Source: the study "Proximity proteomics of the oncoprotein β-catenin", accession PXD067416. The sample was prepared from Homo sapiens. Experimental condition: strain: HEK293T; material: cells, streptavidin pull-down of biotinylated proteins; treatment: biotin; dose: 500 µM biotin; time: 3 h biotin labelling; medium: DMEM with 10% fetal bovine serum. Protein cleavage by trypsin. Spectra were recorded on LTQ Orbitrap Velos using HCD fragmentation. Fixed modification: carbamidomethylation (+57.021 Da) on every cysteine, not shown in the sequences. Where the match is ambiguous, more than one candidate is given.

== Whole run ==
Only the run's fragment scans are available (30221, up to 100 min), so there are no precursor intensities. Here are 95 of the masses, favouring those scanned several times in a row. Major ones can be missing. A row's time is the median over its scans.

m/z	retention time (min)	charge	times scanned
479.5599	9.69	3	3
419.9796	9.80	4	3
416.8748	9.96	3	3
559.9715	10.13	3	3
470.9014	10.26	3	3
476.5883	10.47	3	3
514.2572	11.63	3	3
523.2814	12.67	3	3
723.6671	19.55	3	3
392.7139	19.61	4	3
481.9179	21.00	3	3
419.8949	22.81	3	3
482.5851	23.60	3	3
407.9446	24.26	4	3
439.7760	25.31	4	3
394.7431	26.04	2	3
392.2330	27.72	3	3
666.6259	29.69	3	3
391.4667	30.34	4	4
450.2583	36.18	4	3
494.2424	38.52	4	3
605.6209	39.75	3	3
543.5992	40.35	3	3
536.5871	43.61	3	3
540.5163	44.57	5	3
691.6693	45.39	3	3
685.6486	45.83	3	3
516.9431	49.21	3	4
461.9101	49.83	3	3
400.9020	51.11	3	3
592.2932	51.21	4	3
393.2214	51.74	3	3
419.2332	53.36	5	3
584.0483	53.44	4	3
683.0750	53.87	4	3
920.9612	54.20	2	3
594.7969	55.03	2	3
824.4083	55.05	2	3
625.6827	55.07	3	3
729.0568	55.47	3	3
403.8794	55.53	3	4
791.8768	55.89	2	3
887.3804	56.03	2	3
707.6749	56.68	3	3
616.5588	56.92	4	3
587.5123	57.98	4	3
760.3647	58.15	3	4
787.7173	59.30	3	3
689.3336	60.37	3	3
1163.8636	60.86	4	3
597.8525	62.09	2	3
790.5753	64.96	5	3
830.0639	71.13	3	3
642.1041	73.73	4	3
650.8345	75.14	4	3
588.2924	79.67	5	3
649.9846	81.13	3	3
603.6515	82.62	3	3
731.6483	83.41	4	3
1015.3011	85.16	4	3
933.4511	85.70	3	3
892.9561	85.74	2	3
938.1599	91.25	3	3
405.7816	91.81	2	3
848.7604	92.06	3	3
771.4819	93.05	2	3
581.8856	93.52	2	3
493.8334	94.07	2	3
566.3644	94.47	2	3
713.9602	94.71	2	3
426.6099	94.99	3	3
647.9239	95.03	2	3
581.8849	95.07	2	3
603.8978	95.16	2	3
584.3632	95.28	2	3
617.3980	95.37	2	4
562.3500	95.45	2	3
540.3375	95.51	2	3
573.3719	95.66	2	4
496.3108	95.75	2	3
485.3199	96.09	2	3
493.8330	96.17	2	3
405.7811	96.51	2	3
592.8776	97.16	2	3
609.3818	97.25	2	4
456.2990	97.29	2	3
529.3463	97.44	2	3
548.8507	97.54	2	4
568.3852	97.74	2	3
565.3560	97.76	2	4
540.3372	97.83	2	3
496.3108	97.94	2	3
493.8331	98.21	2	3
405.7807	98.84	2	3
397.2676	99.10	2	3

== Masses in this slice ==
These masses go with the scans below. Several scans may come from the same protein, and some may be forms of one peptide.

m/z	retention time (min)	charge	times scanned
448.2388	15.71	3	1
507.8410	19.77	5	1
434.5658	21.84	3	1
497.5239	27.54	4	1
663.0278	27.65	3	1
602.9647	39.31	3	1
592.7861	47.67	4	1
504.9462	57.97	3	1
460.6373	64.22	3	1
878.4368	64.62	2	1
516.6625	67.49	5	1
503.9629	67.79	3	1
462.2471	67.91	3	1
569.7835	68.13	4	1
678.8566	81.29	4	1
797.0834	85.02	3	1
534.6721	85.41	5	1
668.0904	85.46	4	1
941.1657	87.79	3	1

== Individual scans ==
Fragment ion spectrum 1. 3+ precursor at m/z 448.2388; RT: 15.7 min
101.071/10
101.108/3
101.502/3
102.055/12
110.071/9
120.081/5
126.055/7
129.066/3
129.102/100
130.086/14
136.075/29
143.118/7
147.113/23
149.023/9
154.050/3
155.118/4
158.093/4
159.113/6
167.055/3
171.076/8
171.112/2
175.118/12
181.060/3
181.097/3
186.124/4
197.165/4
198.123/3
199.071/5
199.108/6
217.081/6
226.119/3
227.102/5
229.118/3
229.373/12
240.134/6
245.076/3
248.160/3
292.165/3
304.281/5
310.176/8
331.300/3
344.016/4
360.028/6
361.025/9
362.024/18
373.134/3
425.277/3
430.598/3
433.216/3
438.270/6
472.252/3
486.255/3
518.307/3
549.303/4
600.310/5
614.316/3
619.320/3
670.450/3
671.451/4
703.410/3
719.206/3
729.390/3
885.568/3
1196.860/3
Leading candidate: KLDEQYQKYK - 98%
Peak assignments: 101.071 Q immonium | 101.108 a1 | 102.055 E immonium | 129.102 y1-H2O | 130.086 y1-NH3 | 136.075 Y immonium | 147.113 y1 | 292.165 y2-H2O | 310.176 y2 | 373.134 DEQ internal | 438.270 y3 | 486.255 b4 | 549.303 y4-NH3 | 614.316 b5 | 729.390 y5

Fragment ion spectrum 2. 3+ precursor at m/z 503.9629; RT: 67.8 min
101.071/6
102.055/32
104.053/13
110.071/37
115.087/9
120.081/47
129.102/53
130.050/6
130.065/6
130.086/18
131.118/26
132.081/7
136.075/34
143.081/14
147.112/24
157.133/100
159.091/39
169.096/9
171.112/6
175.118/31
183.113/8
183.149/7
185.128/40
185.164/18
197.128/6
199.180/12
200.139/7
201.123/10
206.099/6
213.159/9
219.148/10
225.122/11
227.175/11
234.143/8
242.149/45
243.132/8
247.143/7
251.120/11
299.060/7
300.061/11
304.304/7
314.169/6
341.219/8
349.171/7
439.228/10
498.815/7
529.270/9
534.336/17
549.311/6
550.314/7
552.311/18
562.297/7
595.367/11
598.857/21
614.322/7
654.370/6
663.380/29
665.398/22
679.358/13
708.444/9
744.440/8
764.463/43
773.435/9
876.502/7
Leading candidate: ALEEAGTILLRAPR - 90%
Peak assignments: 102.055 E immonium | 157.133 a2 | 175.118 y1 | 185.128 b2 | 314.169 b3 | 498.815 y9²⁺ | 534.336 y10²⁺ | 595.367 y5-NH3 | 598.857 y11²⁺ | 654.370 y12-H2O²⁺ | 663.380 y12²⁺ | 708.444 y6-NH3

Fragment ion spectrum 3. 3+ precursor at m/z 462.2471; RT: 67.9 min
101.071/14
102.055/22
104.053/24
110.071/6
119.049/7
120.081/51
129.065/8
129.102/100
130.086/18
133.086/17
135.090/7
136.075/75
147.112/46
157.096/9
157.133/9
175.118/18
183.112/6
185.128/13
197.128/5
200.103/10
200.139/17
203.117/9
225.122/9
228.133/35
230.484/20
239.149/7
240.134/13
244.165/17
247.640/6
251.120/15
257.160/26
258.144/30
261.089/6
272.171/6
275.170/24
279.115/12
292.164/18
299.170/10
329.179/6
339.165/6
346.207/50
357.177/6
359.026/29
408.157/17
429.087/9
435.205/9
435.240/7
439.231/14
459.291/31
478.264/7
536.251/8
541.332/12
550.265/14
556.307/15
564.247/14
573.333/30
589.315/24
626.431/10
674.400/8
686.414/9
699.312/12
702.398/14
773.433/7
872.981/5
Leading candidate: YKFMELNLAQK - 99%
Peak assignments: 101.071 Q immonium | 102.055 E immonium | 104.053 M immonium | 120.081 F immonium | 129.102 y1-H2O | 130.086 y1-NH3 | 136.075 Y immonium | 147.112 y1 | 157.133 LA-CO internal | 185.128 LA internal | 200.103 AQ internal | 200.139 LN-CO internal | 228.133 LN internal | 251.120 FM-CO internal | 257.160 y2-H2O | 258.144 y2-NH3 | 261.089 ME internal | 275.170 y2 | 279.115 FM internal | 292.164 b2 | 299.170 NLA internal | 329.179 y3-NH3 | 339.165 ELN-H2O internal | 346.207 y3 | 357.177 ELN internal | 408.157 FME internal | 439.231 b3 | 459.291 y4 | 536.251 KFME internal | 556.307 y5-NH3 | 573.333 y5 | 686.414 y6 | 699.312 b5

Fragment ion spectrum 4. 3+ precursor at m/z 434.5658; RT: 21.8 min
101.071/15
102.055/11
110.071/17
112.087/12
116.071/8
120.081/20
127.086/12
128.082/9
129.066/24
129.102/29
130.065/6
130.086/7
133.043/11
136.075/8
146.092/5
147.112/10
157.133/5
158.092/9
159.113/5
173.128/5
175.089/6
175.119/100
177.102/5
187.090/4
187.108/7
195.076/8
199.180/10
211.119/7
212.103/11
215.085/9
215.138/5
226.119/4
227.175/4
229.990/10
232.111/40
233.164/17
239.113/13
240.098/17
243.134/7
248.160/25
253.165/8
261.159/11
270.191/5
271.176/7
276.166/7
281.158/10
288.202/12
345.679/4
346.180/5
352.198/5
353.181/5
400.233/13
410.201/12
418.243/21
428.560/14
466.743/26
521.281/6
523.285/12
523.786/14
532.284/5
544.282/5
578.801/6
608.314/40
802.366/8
Leading candidate: QQLLEEERTR - 99%
Peak assignments: 101.071 a1 | 102.055 E immonium | 112.087 R-NH3 immonium | 158.092 y1-NH3 | 175.119 y1 | 239.113 b2-H2O | 240.098 b2-NH3 | 276.166 y2 | 281.158 y4²⁺ | 345.679 y5²⁺ | 352.198 b3-H2O | 353.181 b3-NH3 | 410.201 y6²⁺ | 428.560 parent-H2O³⁺ | 466.743 y7²⁺ | 523.285 y8²⁺ | 523.786 y8²⁺ isotope | 544.282 y4-NH3 | 578.801 y9-NH3²⁺ | 802.366 y6-NH3

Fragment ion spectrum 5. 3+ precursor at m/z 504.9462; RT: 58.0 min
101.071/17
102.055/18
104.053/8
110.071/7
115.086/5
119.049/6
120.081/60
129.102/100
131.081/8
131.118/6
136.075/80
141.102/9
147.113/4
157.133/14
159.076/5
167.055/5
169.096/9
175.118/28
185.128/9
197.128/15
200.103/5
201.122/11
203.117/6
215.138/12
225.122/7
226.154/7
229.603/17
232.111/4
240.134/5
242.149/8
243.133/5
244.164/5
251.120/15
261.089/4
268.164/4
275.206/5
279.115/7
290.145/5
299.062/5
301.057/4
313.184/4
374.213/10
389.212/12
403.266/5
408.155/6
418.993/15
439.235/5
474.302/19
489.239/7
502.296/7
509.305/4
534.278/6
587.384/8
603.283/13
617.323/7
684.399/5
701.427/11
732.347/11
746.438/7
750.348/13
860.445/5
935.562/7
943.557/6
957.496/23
Relative to scan 3, the neutral mass is about 128.10 Da heavier. Recurring here: that scan's b3 and y1. Shifted by that mass: that scan's y2 to 403.266 (y3 here), y3 to 474.302 (y4 here), y4 to 587.384 (y5 here), y5 to 701.427 (y6 here).
Leading candidate: YKFMELNLAQKK - 99%
Peak assignments: 101.071 Q immonium | 102.055 E immonium | 104.053 M immonium | 120.081 F immonium | 129.102 y1-H2O | 136.075 Y immonium | 147.113 y1 | 275.206 y2 | 313.184 LAQ internal | 403.266 y3 | 408.155 FME internal | 439.235 b3 | 474.302 y4 | 587.384 y5 | 684.399 y6-NH3 | 701.427 y6 | 943.557 y8

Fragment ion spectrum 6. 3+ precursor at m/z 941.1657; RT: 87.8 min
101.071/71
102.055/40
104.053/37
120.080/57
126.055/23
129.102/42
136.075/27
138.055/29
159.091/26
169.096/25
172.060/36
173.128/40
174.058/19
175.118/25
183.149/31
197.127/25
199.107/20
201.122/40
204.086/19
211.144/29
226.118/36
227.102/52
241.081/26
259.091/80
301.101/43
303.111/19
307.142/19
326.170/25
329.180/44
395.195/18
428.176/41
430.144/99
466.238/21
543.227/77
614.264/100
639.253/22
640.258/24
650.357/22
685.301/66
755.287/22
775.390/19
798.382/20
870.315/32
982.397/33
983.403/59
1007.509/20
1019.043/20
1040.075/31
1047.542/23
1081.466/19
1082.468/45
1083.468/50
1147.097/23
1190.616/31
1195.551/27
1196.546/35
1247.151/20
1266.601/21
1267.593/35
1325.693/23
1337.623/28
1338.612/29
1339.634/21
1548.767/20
Leading candidate: SLQLSAWESSIVDRLMTPTLSFLAR - 60%
Peak assignments: 101.071 Q immonium | 102.055 E immonium | 104.053 M immonium | 120.080 F immonium | 159.091 W immonium | 173.128 a2 | 175.118 y1 | 201.122 b2 | 329.180 b3 | 1147.097 y20²⁺ | 1190.616 y21²⁺ | 1247.151 y22²⁺

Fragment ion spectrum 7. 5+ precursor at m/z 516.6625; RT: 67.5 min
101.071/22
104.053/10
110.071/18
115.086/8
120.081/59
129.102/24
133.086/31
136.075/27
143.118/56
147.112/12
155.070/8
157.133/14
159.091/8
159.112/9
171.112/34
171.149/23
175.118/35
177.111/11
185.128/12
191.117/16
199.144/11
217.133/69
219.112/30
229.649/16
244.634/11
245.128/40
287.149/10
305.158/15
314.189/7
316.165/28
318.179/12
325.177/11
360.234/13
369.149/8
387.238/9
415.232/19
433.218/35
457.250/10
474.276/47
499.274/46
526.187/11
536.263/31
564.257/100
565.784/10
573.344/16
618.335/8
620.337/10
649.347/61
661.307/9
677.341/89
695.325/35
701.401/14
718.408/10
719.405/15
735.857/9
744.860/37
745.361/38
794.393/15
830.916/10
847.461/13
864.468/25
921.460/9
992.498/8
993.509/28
Leading candidate: FREMIPFAVVGSDHEYQVNGKR - 99%
Peak assignments: 101.071 Q immonium | 104.053 M immonium | 110.071 H immonium | 120.081 F immonium | 136.075 Y immonium | 143.118 AV-CO internal | 171.112 AV internal | 171.149 VV-CO internal | 175.118 y1 | 191.117 FA-CO internal | 199.144 VV internal | 217.133 PF-CO internal | 219.112 FA internal | 245.128 PF internal | 287.149 b2-NH3 | 316.165 PFA internal | 318.179 FAV internal | 360.234 y3 | 415.232 PFAV internal | 433.218 b3 | 457.250 y4-NH3 | 474.276 y4 | 536.263 a4 | 564.257 b4 | 565.784 y9²⁺ | 573.344 y5 | 649.347 a5 | 677.341 b5 | 695.325 y12²⁺ | 701.401 y6 | 735.857 y13-H2O²⁺ | 744.860 y13²⁺ | 745.361 y13²⁺ isotope | 794.393 y14²⁺ | 864.468 y7 | 921.460 b7 | 992.498 b8 | 993.509 y8

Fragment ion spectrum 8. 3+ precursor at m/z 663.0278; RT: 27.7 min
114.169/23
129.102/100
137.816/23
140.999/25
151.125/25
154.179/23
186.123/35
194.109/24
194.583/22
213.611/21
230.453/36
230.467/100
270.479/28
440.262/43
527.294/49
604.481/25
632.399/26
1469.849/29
Leading candidate: GKLGGPKETPPNGNLSPAPR - 60%
Peak assignments: 186.123 b2 | 440.262 y4 | 527.294 y5

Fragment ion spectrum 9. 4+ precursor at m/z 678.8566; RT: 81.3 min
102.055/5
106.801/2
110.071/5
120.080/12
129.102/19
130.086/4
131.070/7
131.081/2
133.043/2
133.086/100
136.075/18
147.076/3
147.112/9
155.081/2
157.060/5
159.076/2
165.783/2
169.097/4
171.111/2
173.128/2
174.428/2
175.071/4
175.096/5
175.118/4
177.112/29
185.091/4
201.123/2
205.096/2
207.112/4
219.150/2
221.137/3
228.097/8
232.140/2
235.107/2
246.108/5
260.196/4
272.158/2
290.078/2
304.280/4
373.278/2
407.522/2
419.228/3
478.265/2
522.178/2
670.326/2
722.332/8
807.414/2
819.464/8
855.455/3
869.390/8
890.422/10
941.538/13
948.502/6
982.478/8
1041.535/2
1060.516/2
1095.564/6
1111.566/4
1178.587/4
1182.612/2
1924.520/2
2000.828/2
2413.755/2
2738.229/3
Leading candidate: SKVYEDPALSAIFLHNNYNYILK - 90%
Peak assignments: 102.055 E immonium | 110.071 H immonium | 120.080 F immonium | 129.102 y1-H2O | 130.086 y1-NH3 | 136.075 Y immonium | 147.112 y1 | 260.196 y2 | 272.158 ALS internal | 373.278 y3 | 419.228 SAIF internal | 478.265 b4 | 722.332 b6 | 855.455 y14²⁺ | 890.422 b8 | 1041.535 y8 | 1178.587 y9

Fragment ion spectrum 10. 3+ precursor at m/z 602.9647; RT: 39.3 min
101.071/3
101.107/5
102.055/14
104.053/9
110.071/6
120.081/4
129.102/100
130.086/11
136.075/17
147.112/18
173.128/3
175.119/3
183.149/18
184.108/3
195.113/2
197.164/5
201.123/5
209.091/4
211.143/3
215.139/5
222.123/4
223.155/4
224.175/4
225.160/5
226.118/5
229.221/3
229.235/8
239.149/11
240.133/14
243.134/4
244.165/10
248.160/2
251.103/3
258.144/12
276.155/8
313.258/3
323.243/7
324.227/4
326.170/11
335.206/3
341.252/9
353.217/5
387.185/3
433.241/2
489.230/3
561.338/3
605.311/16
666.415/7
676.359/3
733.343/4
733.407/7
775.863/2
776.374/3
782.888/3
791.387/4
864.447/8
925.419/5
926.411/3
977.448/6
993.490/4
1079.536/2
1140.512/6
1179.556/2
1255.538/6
Leading candidate: QKLEEDAEMKSLEEK - 99%
Peak assignments: 101.071 a1 | 101.107 K immonium | 102.055 E immonium | 104.053 M immonium | 120.081 b2-H2O²⁺ | 129.102 y1-H2O | 130.086 y1-NH3 | 147.112 y1 | 239.149 b2-H2O | 240.133 b2-NH3 | 258.144 y2-H2O | 276.155 y2 | 353.217 b3-NH3 | 387.185 y3-H2O | 605.311 y5 | 733.407 y6 | 775.863 y13²⁺ | 864.447 y7 | 925.419 b8-H2O | 926.411 b8-NH3 | 993.490 y8 | 1179.556 y10

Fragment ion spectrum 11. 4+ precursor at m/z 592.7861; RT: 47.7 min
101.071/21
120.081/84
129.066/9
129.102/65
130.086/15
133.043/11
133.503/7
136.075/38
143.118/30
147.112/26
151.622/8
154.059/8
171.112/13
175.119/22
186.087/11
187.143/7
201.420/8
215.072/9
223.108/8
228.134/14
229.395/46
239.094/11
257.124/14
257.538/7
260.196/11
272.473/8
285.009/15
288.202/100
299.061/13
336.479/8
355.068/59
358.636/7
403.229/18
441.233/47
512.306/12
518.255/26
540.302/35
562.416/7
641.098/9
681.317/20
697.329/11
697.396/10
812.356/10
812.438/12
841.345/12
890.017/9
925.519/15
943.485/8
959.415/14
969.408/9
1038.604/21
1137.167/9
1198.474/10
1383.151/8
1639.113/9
Leading candidate: FRHVFGQAVKNDQCYDDIR - 99%
Peak assignments: 101.071 Q immonium | 120.081 F immonium | 133.043 C(cam) immonium | 136.075 Y immonium | 143.118 AV-CO internal | 171.112 AV internal | 175.119 y1 | 186.087 GQ internal | 257.124 GQA internal | 288.202 y2 | 403.229 y3 | 441.233 b3 | 512.306 a4 | 518.255 y4 | 540.302 b4 | 681.317 y5 | 841.345 y6 | 943.485 b8 | 969.408 y7 | 1198.474 y9

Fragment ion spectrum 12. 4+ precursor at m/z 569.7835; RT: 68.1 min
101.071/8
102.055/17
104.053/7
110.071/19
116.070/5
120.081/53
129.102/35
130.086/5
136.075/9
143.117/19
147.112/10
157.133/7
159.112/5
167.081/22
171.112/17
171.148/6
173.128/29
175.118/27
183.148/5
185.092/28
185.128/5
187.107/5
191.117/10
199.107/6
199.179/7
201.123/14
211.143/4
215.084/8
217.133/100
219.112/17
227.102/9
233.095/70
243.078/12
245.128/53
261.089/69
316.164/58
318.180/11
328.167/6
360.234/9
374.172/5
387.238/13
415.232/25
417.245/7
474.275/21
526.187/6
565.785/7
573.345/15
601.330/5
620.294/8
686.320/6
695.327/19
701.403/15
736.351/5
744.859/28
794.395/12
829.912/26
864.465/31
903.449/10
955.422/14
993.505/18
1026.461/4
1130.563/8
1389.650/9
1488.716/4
Against scan 7, this peptide measures about 303.17 Da lighter. Recurring here: that scan's y5, y6, y7, y8, y9²⁺, y12²⁺, y13²⁺ and y14²⁺. Moved by the same mass: scan 7's b4 to 261.089 (b2 here), b5 to 374.172 (b3 here).
Leading candidate: EMIPFAVVGSDHEYQVNGKR - 99%
Peak assignments: 101.071 Q immonium | 102.055 a1 | 104.053 M immonium | 110.071 H immonium | 120.081 F immonium | 136.075 Y immonium | 143.117 AV-CO internal | 171.112 AV internal | 175.118 y1 | 183.148 IP-CO internal | 191.117 FA-CO internal | 211.143 IP internal | 217.133 PF-CO internal | 219.112 FA internal | 233.095 a2 | 243.078 b2-H2O | 245.128 PF internal | 261.089 b2 | 316.164 PFA internal | 318.180 FAV internal | 360.234 y3 | 374.172 b3 | 415.232 PFAV internal | 417.245 FAVV internal | 474.275 y4 | 565.785 y9²⁺ | 573.345 y5 | 686.320 y12-H2O²⁺ | 695.327 y12²⁺ | 701.403 y6 | 736.351 y13-NH3²⁺ | 744.859 y13²⁺ | 794.395 y14²⁺ | 829.912 y15²⁺ | 864.465 y7 | 903.449 y16²⁺ | 993.505 y8 | 1130.563 y9 | 1389.650 y12 | 1488.716 y13

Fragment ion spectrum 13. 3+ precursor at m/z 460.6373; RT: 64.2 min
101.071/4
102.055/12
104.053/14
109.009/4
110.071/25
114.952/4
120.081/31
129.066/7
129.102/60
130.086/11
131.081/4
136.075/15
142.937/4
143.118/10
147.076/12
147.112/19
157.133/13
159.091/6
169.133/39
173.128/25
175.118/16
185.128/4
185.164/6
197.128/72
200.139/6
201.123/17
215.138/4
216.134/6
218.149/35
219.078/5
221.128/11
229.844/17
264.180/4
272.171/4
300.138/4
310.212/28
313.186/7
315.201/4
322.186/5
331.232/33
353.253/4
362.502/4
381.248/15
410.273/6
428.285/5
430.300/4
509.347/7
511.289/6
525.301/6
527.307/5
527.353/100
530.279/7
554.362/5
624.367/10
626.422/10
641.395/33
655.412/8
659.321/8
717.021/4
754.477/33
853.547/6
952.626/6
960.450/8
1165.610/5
Leading candidate: LSKVVNIVPVIAK - 99%
Peak assignments: 129.102 y1-H2O | 130.086 y1-NH3 | 147.112 y1 | 173.128 a2 | 200.139 y2-H2O | 201.123 b2 | 218.149 y2 | 264.180 b5²⁺ | 310.212 IVP internal | 313.186 VVN internal | 315.201 SKV internal | 331.232 y3 | 381.248 PVIA internal | 410.273 b4-H2O | 428.285 b4 | 430.300 y4 | 509.347 b5-H2O | 527.353 b5 | 624.367 b6-NH3 | 626.422 y6 | 641.395 b6 | 754.477 b7 | 853.547 b8

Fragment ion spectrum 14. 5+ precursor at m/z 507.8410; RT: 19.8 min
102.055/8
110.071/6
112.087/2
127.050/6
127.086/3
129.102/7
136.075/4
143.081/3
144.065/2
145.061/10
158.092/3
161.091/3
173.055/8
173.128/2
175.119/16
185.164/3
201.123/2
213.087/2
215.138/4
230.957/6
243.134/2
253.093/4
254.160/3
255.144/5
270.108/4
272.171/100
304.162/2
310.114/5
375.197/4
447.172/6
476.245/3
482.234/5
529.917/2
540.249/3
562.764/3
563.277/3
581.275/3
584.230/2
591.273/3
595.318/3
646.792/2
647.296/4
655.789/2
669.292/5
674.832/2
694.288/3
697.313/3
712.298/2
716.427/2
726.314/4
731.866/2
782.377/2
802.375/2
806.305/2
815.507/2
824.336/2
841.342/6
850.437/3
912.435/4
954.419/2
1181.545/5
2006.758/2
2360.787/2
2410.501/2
Leading candidate: DGGGRGPDELEGPDSKLHHGHDPR - 90%
Peak assignments: 102.055 E immonium | 110.071 H immonium | 112.087 R-NH3 immonium | 145.061 a2 | 158.092 y1-NH3 | 173.055 b2 | 175.119 y1 | 213.087 PD internal | 215.138 EL-CO internal | 243.134 EL internal | 253.093 HD internal | 254.160 y2-H2O | 255.144 y2-NH3 | 270.108 GPD internal | 272.171 y2 | 310.114 GHD internal | 447.172 HGHD internal | 581.275 y5 | 694.288 b8-H2O | 712.298 b8 | 782.377 y14-H2O²⁺ | 841.342 b9 | 912.435 y16²⁺ | 954.419 b10

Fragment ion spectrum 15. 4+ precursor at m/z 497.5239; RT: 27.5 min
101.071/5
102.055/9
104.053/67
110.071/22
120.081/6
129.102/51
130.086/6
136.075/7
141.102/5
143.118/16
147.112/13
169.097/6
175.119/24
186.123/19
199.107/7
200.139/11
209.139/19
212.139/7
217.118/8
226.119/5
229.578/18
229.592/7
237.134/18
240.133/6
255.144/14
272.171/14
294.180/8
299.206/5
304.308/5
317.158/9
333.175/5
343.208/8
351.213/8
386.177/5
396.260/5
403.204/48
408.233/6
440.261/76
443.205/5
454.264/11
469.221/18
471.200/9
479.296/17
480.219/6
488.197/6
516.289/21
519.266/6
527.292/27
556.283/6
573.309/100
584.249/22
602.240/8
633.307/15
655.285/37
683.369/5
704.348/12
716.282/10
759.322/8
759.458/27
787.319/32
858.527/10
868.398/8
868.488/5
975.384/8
Leading candidate: GKLGGPKETPPNGNLSPAPR - 90%
Peak assignments: 102.055 E immonium | 141.102 b3-H2O²⁺ | 169.097 b2-NH3 | 175.119 y1 | 186.123 b2 | 255.144 y2-NH3 | 272.171 y2 | 299.206 b3 | 343.208 y3 | 440.261 y4 | 480.219 PPNGN internal | 527.292 y5 | 868.488 b9

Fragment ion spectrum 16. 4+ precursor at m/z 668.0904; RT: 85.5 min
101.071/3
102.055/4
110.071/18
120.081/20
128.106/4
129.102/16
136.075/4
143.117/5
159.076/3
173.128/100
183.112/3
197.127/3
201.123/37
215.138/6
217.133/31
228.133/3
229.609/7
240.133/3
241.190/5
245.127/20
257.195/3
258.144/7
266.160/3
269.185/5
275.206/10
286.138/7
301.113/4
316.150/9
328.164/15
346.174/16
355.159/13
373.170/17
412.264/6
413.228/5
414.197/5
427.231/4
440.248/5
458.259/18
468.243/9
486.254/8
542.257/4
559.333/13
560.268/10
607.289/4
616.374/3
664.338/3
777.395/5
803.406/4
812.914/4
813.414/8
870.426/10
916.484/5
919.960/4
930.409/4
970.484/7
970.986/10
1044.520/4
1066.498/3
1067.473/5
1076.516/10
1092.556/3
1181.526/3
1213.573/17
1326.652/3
Leading candidate: SLDGIPFTVDAGGLIHCIEDFHKK - 99%
Peak assignments: 102.055 E immonium | 110.071 H immonium | 120.081 F immonium | 129.102 y1-H2O | 173.128 a2 | 183.112 b2-H2O | 201.123 b2 | 217.133 PF-CO internal | 228.133 GGL internal | 245.127 PF internal | 257.195 y2-H2O | 266.160 HK internal | 275.206 y2 | 286.138 LDG internal | 301.113 DAGG internal | 316.150 b3 | 328.164 PFT-H2O internal | 346.174 PFT internal | 355.159 b4-H2O | 373.170 b4 | 412.264 y3 | 413.228 FHK internal | 458.259 a5 | 468.243 b5-H2O | 486.254 b5 | 559.333 y4 | 560.268 PFTVD internal | 607.289 y9²⁺ | 777.395 y13²⁺ | 803.406 y6 | 812.914 y14²⁺ | 813.414 b8-H2O | 870.426 y15²⁺ | 916.484 y7 | 919.960 y16²⁺ | 970.484 y17²⁺ | 970.986 y17²⁺ isotope | 1076.516 y8 | 1213.573 y9 | 1326.652 y10

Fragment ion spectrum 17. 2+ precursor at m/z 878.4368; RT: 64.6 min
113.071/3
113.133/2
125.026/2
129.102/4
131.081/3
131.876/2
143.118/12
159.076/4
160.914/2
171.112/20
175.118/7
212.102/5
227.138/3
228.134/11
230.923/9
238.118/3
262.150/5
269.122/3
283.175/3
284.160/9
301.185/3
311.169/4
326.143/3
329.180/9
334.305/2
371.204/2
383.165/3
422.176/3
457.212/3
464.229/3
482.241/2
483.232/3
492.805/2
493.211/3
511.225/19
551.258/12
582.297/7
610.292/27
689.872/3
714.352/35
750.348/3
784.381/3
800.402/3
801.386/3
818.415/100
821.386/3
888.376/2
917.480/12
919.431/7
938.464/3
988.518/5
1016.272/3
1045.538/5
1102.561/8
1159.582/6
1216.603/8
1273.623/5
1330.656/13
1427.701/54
Leading candidate: AVGTPGGGGGGAVPGISAMSR - 90%
Peak assignments: 131.081 GT-CO internal | 143.118 a2 | 159.076 GT internal | 171.112 b2 | 175.118 y1 | 212.102 PGG internal | 228.134 b3 | 262.150 y2 | 269.122 PGGG internal | 301.185 a4 | 311.169 b4-H2O | 326.143 PGGGG internal | 329.180 b4 | 383.165 PGGGGG internal | 464.229 y4 | 551.258 y5 | 714.352 y17²⁺ | 750.348 b11-H2O | 784.381 y19-H2O²⁺ | 800.402 y8-H2O | 801.386 y8-NH3 | 818.415 y8 | 821.386 b12-H2O | 917.480 y9 | 938.464 b13 | 988.518 y10 | 1045.538 y11 | 1102.561 y12 | 1159.582 y13 | 1216.603 y14 | 1273.623 y15 | 1330.656 y16 | 1427.701 y17

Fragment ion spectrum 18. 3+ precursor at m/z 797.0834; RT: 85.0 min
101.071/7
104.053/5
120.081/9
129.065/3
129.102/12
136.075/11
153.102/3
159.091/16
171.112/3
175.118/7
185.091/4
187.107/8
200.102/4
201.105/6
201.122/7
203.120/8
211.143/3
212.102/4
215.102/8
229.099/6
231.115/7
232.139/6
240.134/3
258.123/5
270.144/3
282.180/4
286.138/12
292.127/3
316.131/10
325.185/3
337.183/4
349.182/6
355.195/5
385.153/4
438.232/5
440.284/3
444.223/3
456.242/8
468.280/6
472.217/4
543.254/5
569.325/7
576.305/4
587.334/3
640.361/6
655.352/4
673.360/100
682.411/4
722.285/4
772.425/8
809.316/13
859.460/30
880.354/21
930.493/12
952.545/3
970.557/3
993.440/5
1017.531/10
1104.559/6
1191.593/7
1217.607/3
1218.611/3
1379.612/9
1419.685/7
Leading candidate: LSVSSLLAAGAPMSSSASVPNLSSR - 99%
Peak assignments: 101.071 AG-CO internal | 104.053 M immonium | 129.065 AG internal | 175.118 y1 | 187.107 SV internal | 200.102 AAG internal | 201.105 PM-CO internal | 201.122 b2 | 212.102 PN internal | 229.099 PM internal | 282.180 b3-H2O | 316.131 PMS internal | 325.185 PNL internal | 337.183 y6²⁺ | 349.182 y3 | 355.195 ASVP internal | 456.242 b5-H2O | 569.325 b6-H2O | 576.305 y5 | 587.334 b6 | 655.352 y6-H2O | 673.360 y6 | 682.411 b7-H2O | 772.425 y7 | 859.460 y8 | 930.493 y9 | 952.545 b11-H2O | 970.557 b11 | 1017.531 y10 | 1104.559 y11 | 1191.593 y12 | 1419.685 y14

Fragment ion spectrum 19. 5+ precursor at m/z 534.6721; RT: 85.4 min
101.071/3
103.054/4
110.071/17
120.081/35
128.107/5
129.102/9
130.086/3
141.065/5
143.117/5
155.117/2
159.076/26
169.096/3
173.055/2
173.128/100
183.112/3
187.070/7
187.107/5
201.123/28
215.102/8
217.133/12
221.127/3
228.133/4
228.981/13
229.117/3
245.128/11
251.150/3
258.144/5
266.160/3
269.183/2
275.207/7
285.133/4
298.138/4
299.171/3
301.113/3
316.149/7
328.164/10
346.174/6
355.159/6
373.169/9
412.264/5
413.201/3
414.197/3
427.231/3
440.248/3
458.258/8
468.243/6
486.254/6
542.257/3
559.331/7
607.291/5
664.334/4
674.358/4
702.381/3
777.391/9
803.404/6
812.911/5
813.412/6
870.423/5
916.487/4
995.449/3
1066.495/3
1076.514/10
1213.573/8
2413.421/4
Same neutral mass as scan 16, at another charge and at about the same time. Shared peaks include that scan's y6, y7, y8, y9, y9²⁺, y13²⁺, y14²⁺ and y15²⁺.
Leading candidate: SLDGIPFTVDAGGLIHCIEDFHKK - 99%
Peak assignments: 110.071 H immonium | 120.081 F immonium | 129.102 y1-H2O | 130.086 y1-NH3 | 159.076 DA-CO internal | 173.055 DG internal | 173.128 a2 | 183.112 b2-H2O | 187.070 DA internal | 187.107 VD-CO internal | 201.123 b2 | 215.102 VD internal | 217.133 PF-CO internal | 228.133 GGL internal | 229.117 LD internal | 245.128 PF internal | 251.150 IH internal | 266.160 HK internal | 275.207 y2 | 285.133 FH internal | 298.138 b3-H2O | 299.171 AGGL internal | 301.113 DAGG internal | 316.149 b3 | 328.164 PFT-H2O internal | 346.174 PFT internal | 355.159 b4-H2O | 373.169 b4 | 412.264 y3 | 458.258 a5 | 468.243 b5-H2O | 486.254 b5 | 559.331 y4 | 607.291 y9²⁺ | 674.358 y5 | 777.391 y13²⁺ | 803.404 y6 | 812.911 y14²⁺ | 813.412 b8-H2O | 870.423 y15²⁺ | 916.487 y7 | 1076.514 y8 | 1213.573 y9

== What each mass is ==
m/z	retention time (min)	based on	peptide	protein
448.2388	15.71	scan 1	KLDEQYQKYK	VBP1
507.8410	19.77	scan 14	DGGGRGPDELEGPDSKLHHGHDPR	PRRC2A
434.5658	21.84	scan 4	QQLLEEERTR	SLX9
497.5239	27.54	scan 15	GKLGGPKETPPNGNLSPAPR	PRRC2A
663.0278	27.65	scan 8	GKLGGPKETPPNGNLSPAPR (uncertain)	PRRC2A, if the peptide is right
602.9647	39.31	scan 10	QKLEEDAEMKSLEEK	SSB
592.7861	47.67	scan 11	FRHVFGQAVKNDQCYDDIR	CORO1C
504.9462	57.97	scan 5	YKFMELNLAQKK	VBP1
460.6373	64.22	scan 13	LSKVVNIVPVIAK	SEPTIN9
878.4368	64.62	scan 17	AVGTPGGGGGGAVPGISAMSR	PRRC2A
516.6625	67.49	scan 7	FREMIPFAVVGSDHEYQVNGKR	SEPTIN9
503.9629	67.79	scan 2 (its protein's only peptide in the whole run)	ALEEAGTILLRAPR	ANKZF1 (rests on one peptide)
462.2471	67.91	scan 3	YKFMELNLAQK	VBP1
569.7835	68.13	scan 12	EMIPFAVVGSDHEYQVNGKR	SEPTIN9
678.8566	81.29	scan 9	SKVYEDPALSAIFLHNNYNYILK	EXOC7
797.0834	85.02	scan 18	LSVSSLLAAGAPMSSSASVPNLSSR	HECTD1
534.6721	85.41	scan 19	SLDGIPFTVDAGGLIHCIEDFHKK	LPP
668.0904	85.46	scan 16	SLDGIPFTVDAGGLIHCIEDFHKK	LPP
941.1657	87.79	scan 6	SLQLSAWESSIVDRLMTPTLSFLAR (uncertain)	MAP7D1, if the peptide is right

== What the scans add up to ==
- Scans 1, 3 and 5: 3 peptides of Prefoldin subunit 3 (VBP1, P61758). These scans cover residues 52-71 of its 197 residues.
- Scans 7, 12 and 13: 3 peptides of Septin-9 (SEPTIN9, Q9UHD8). These scans cover residues 433-445 and 491-512 of its 586 residues.
- Scans 14, 15 and 17: 3 peptides of Protein PRRC2A (PRRC2A, P48634). These scans cover residues 209-232, 989-1008 and 1350-1370 of its 2157 residues. Scan 8 may belong here too.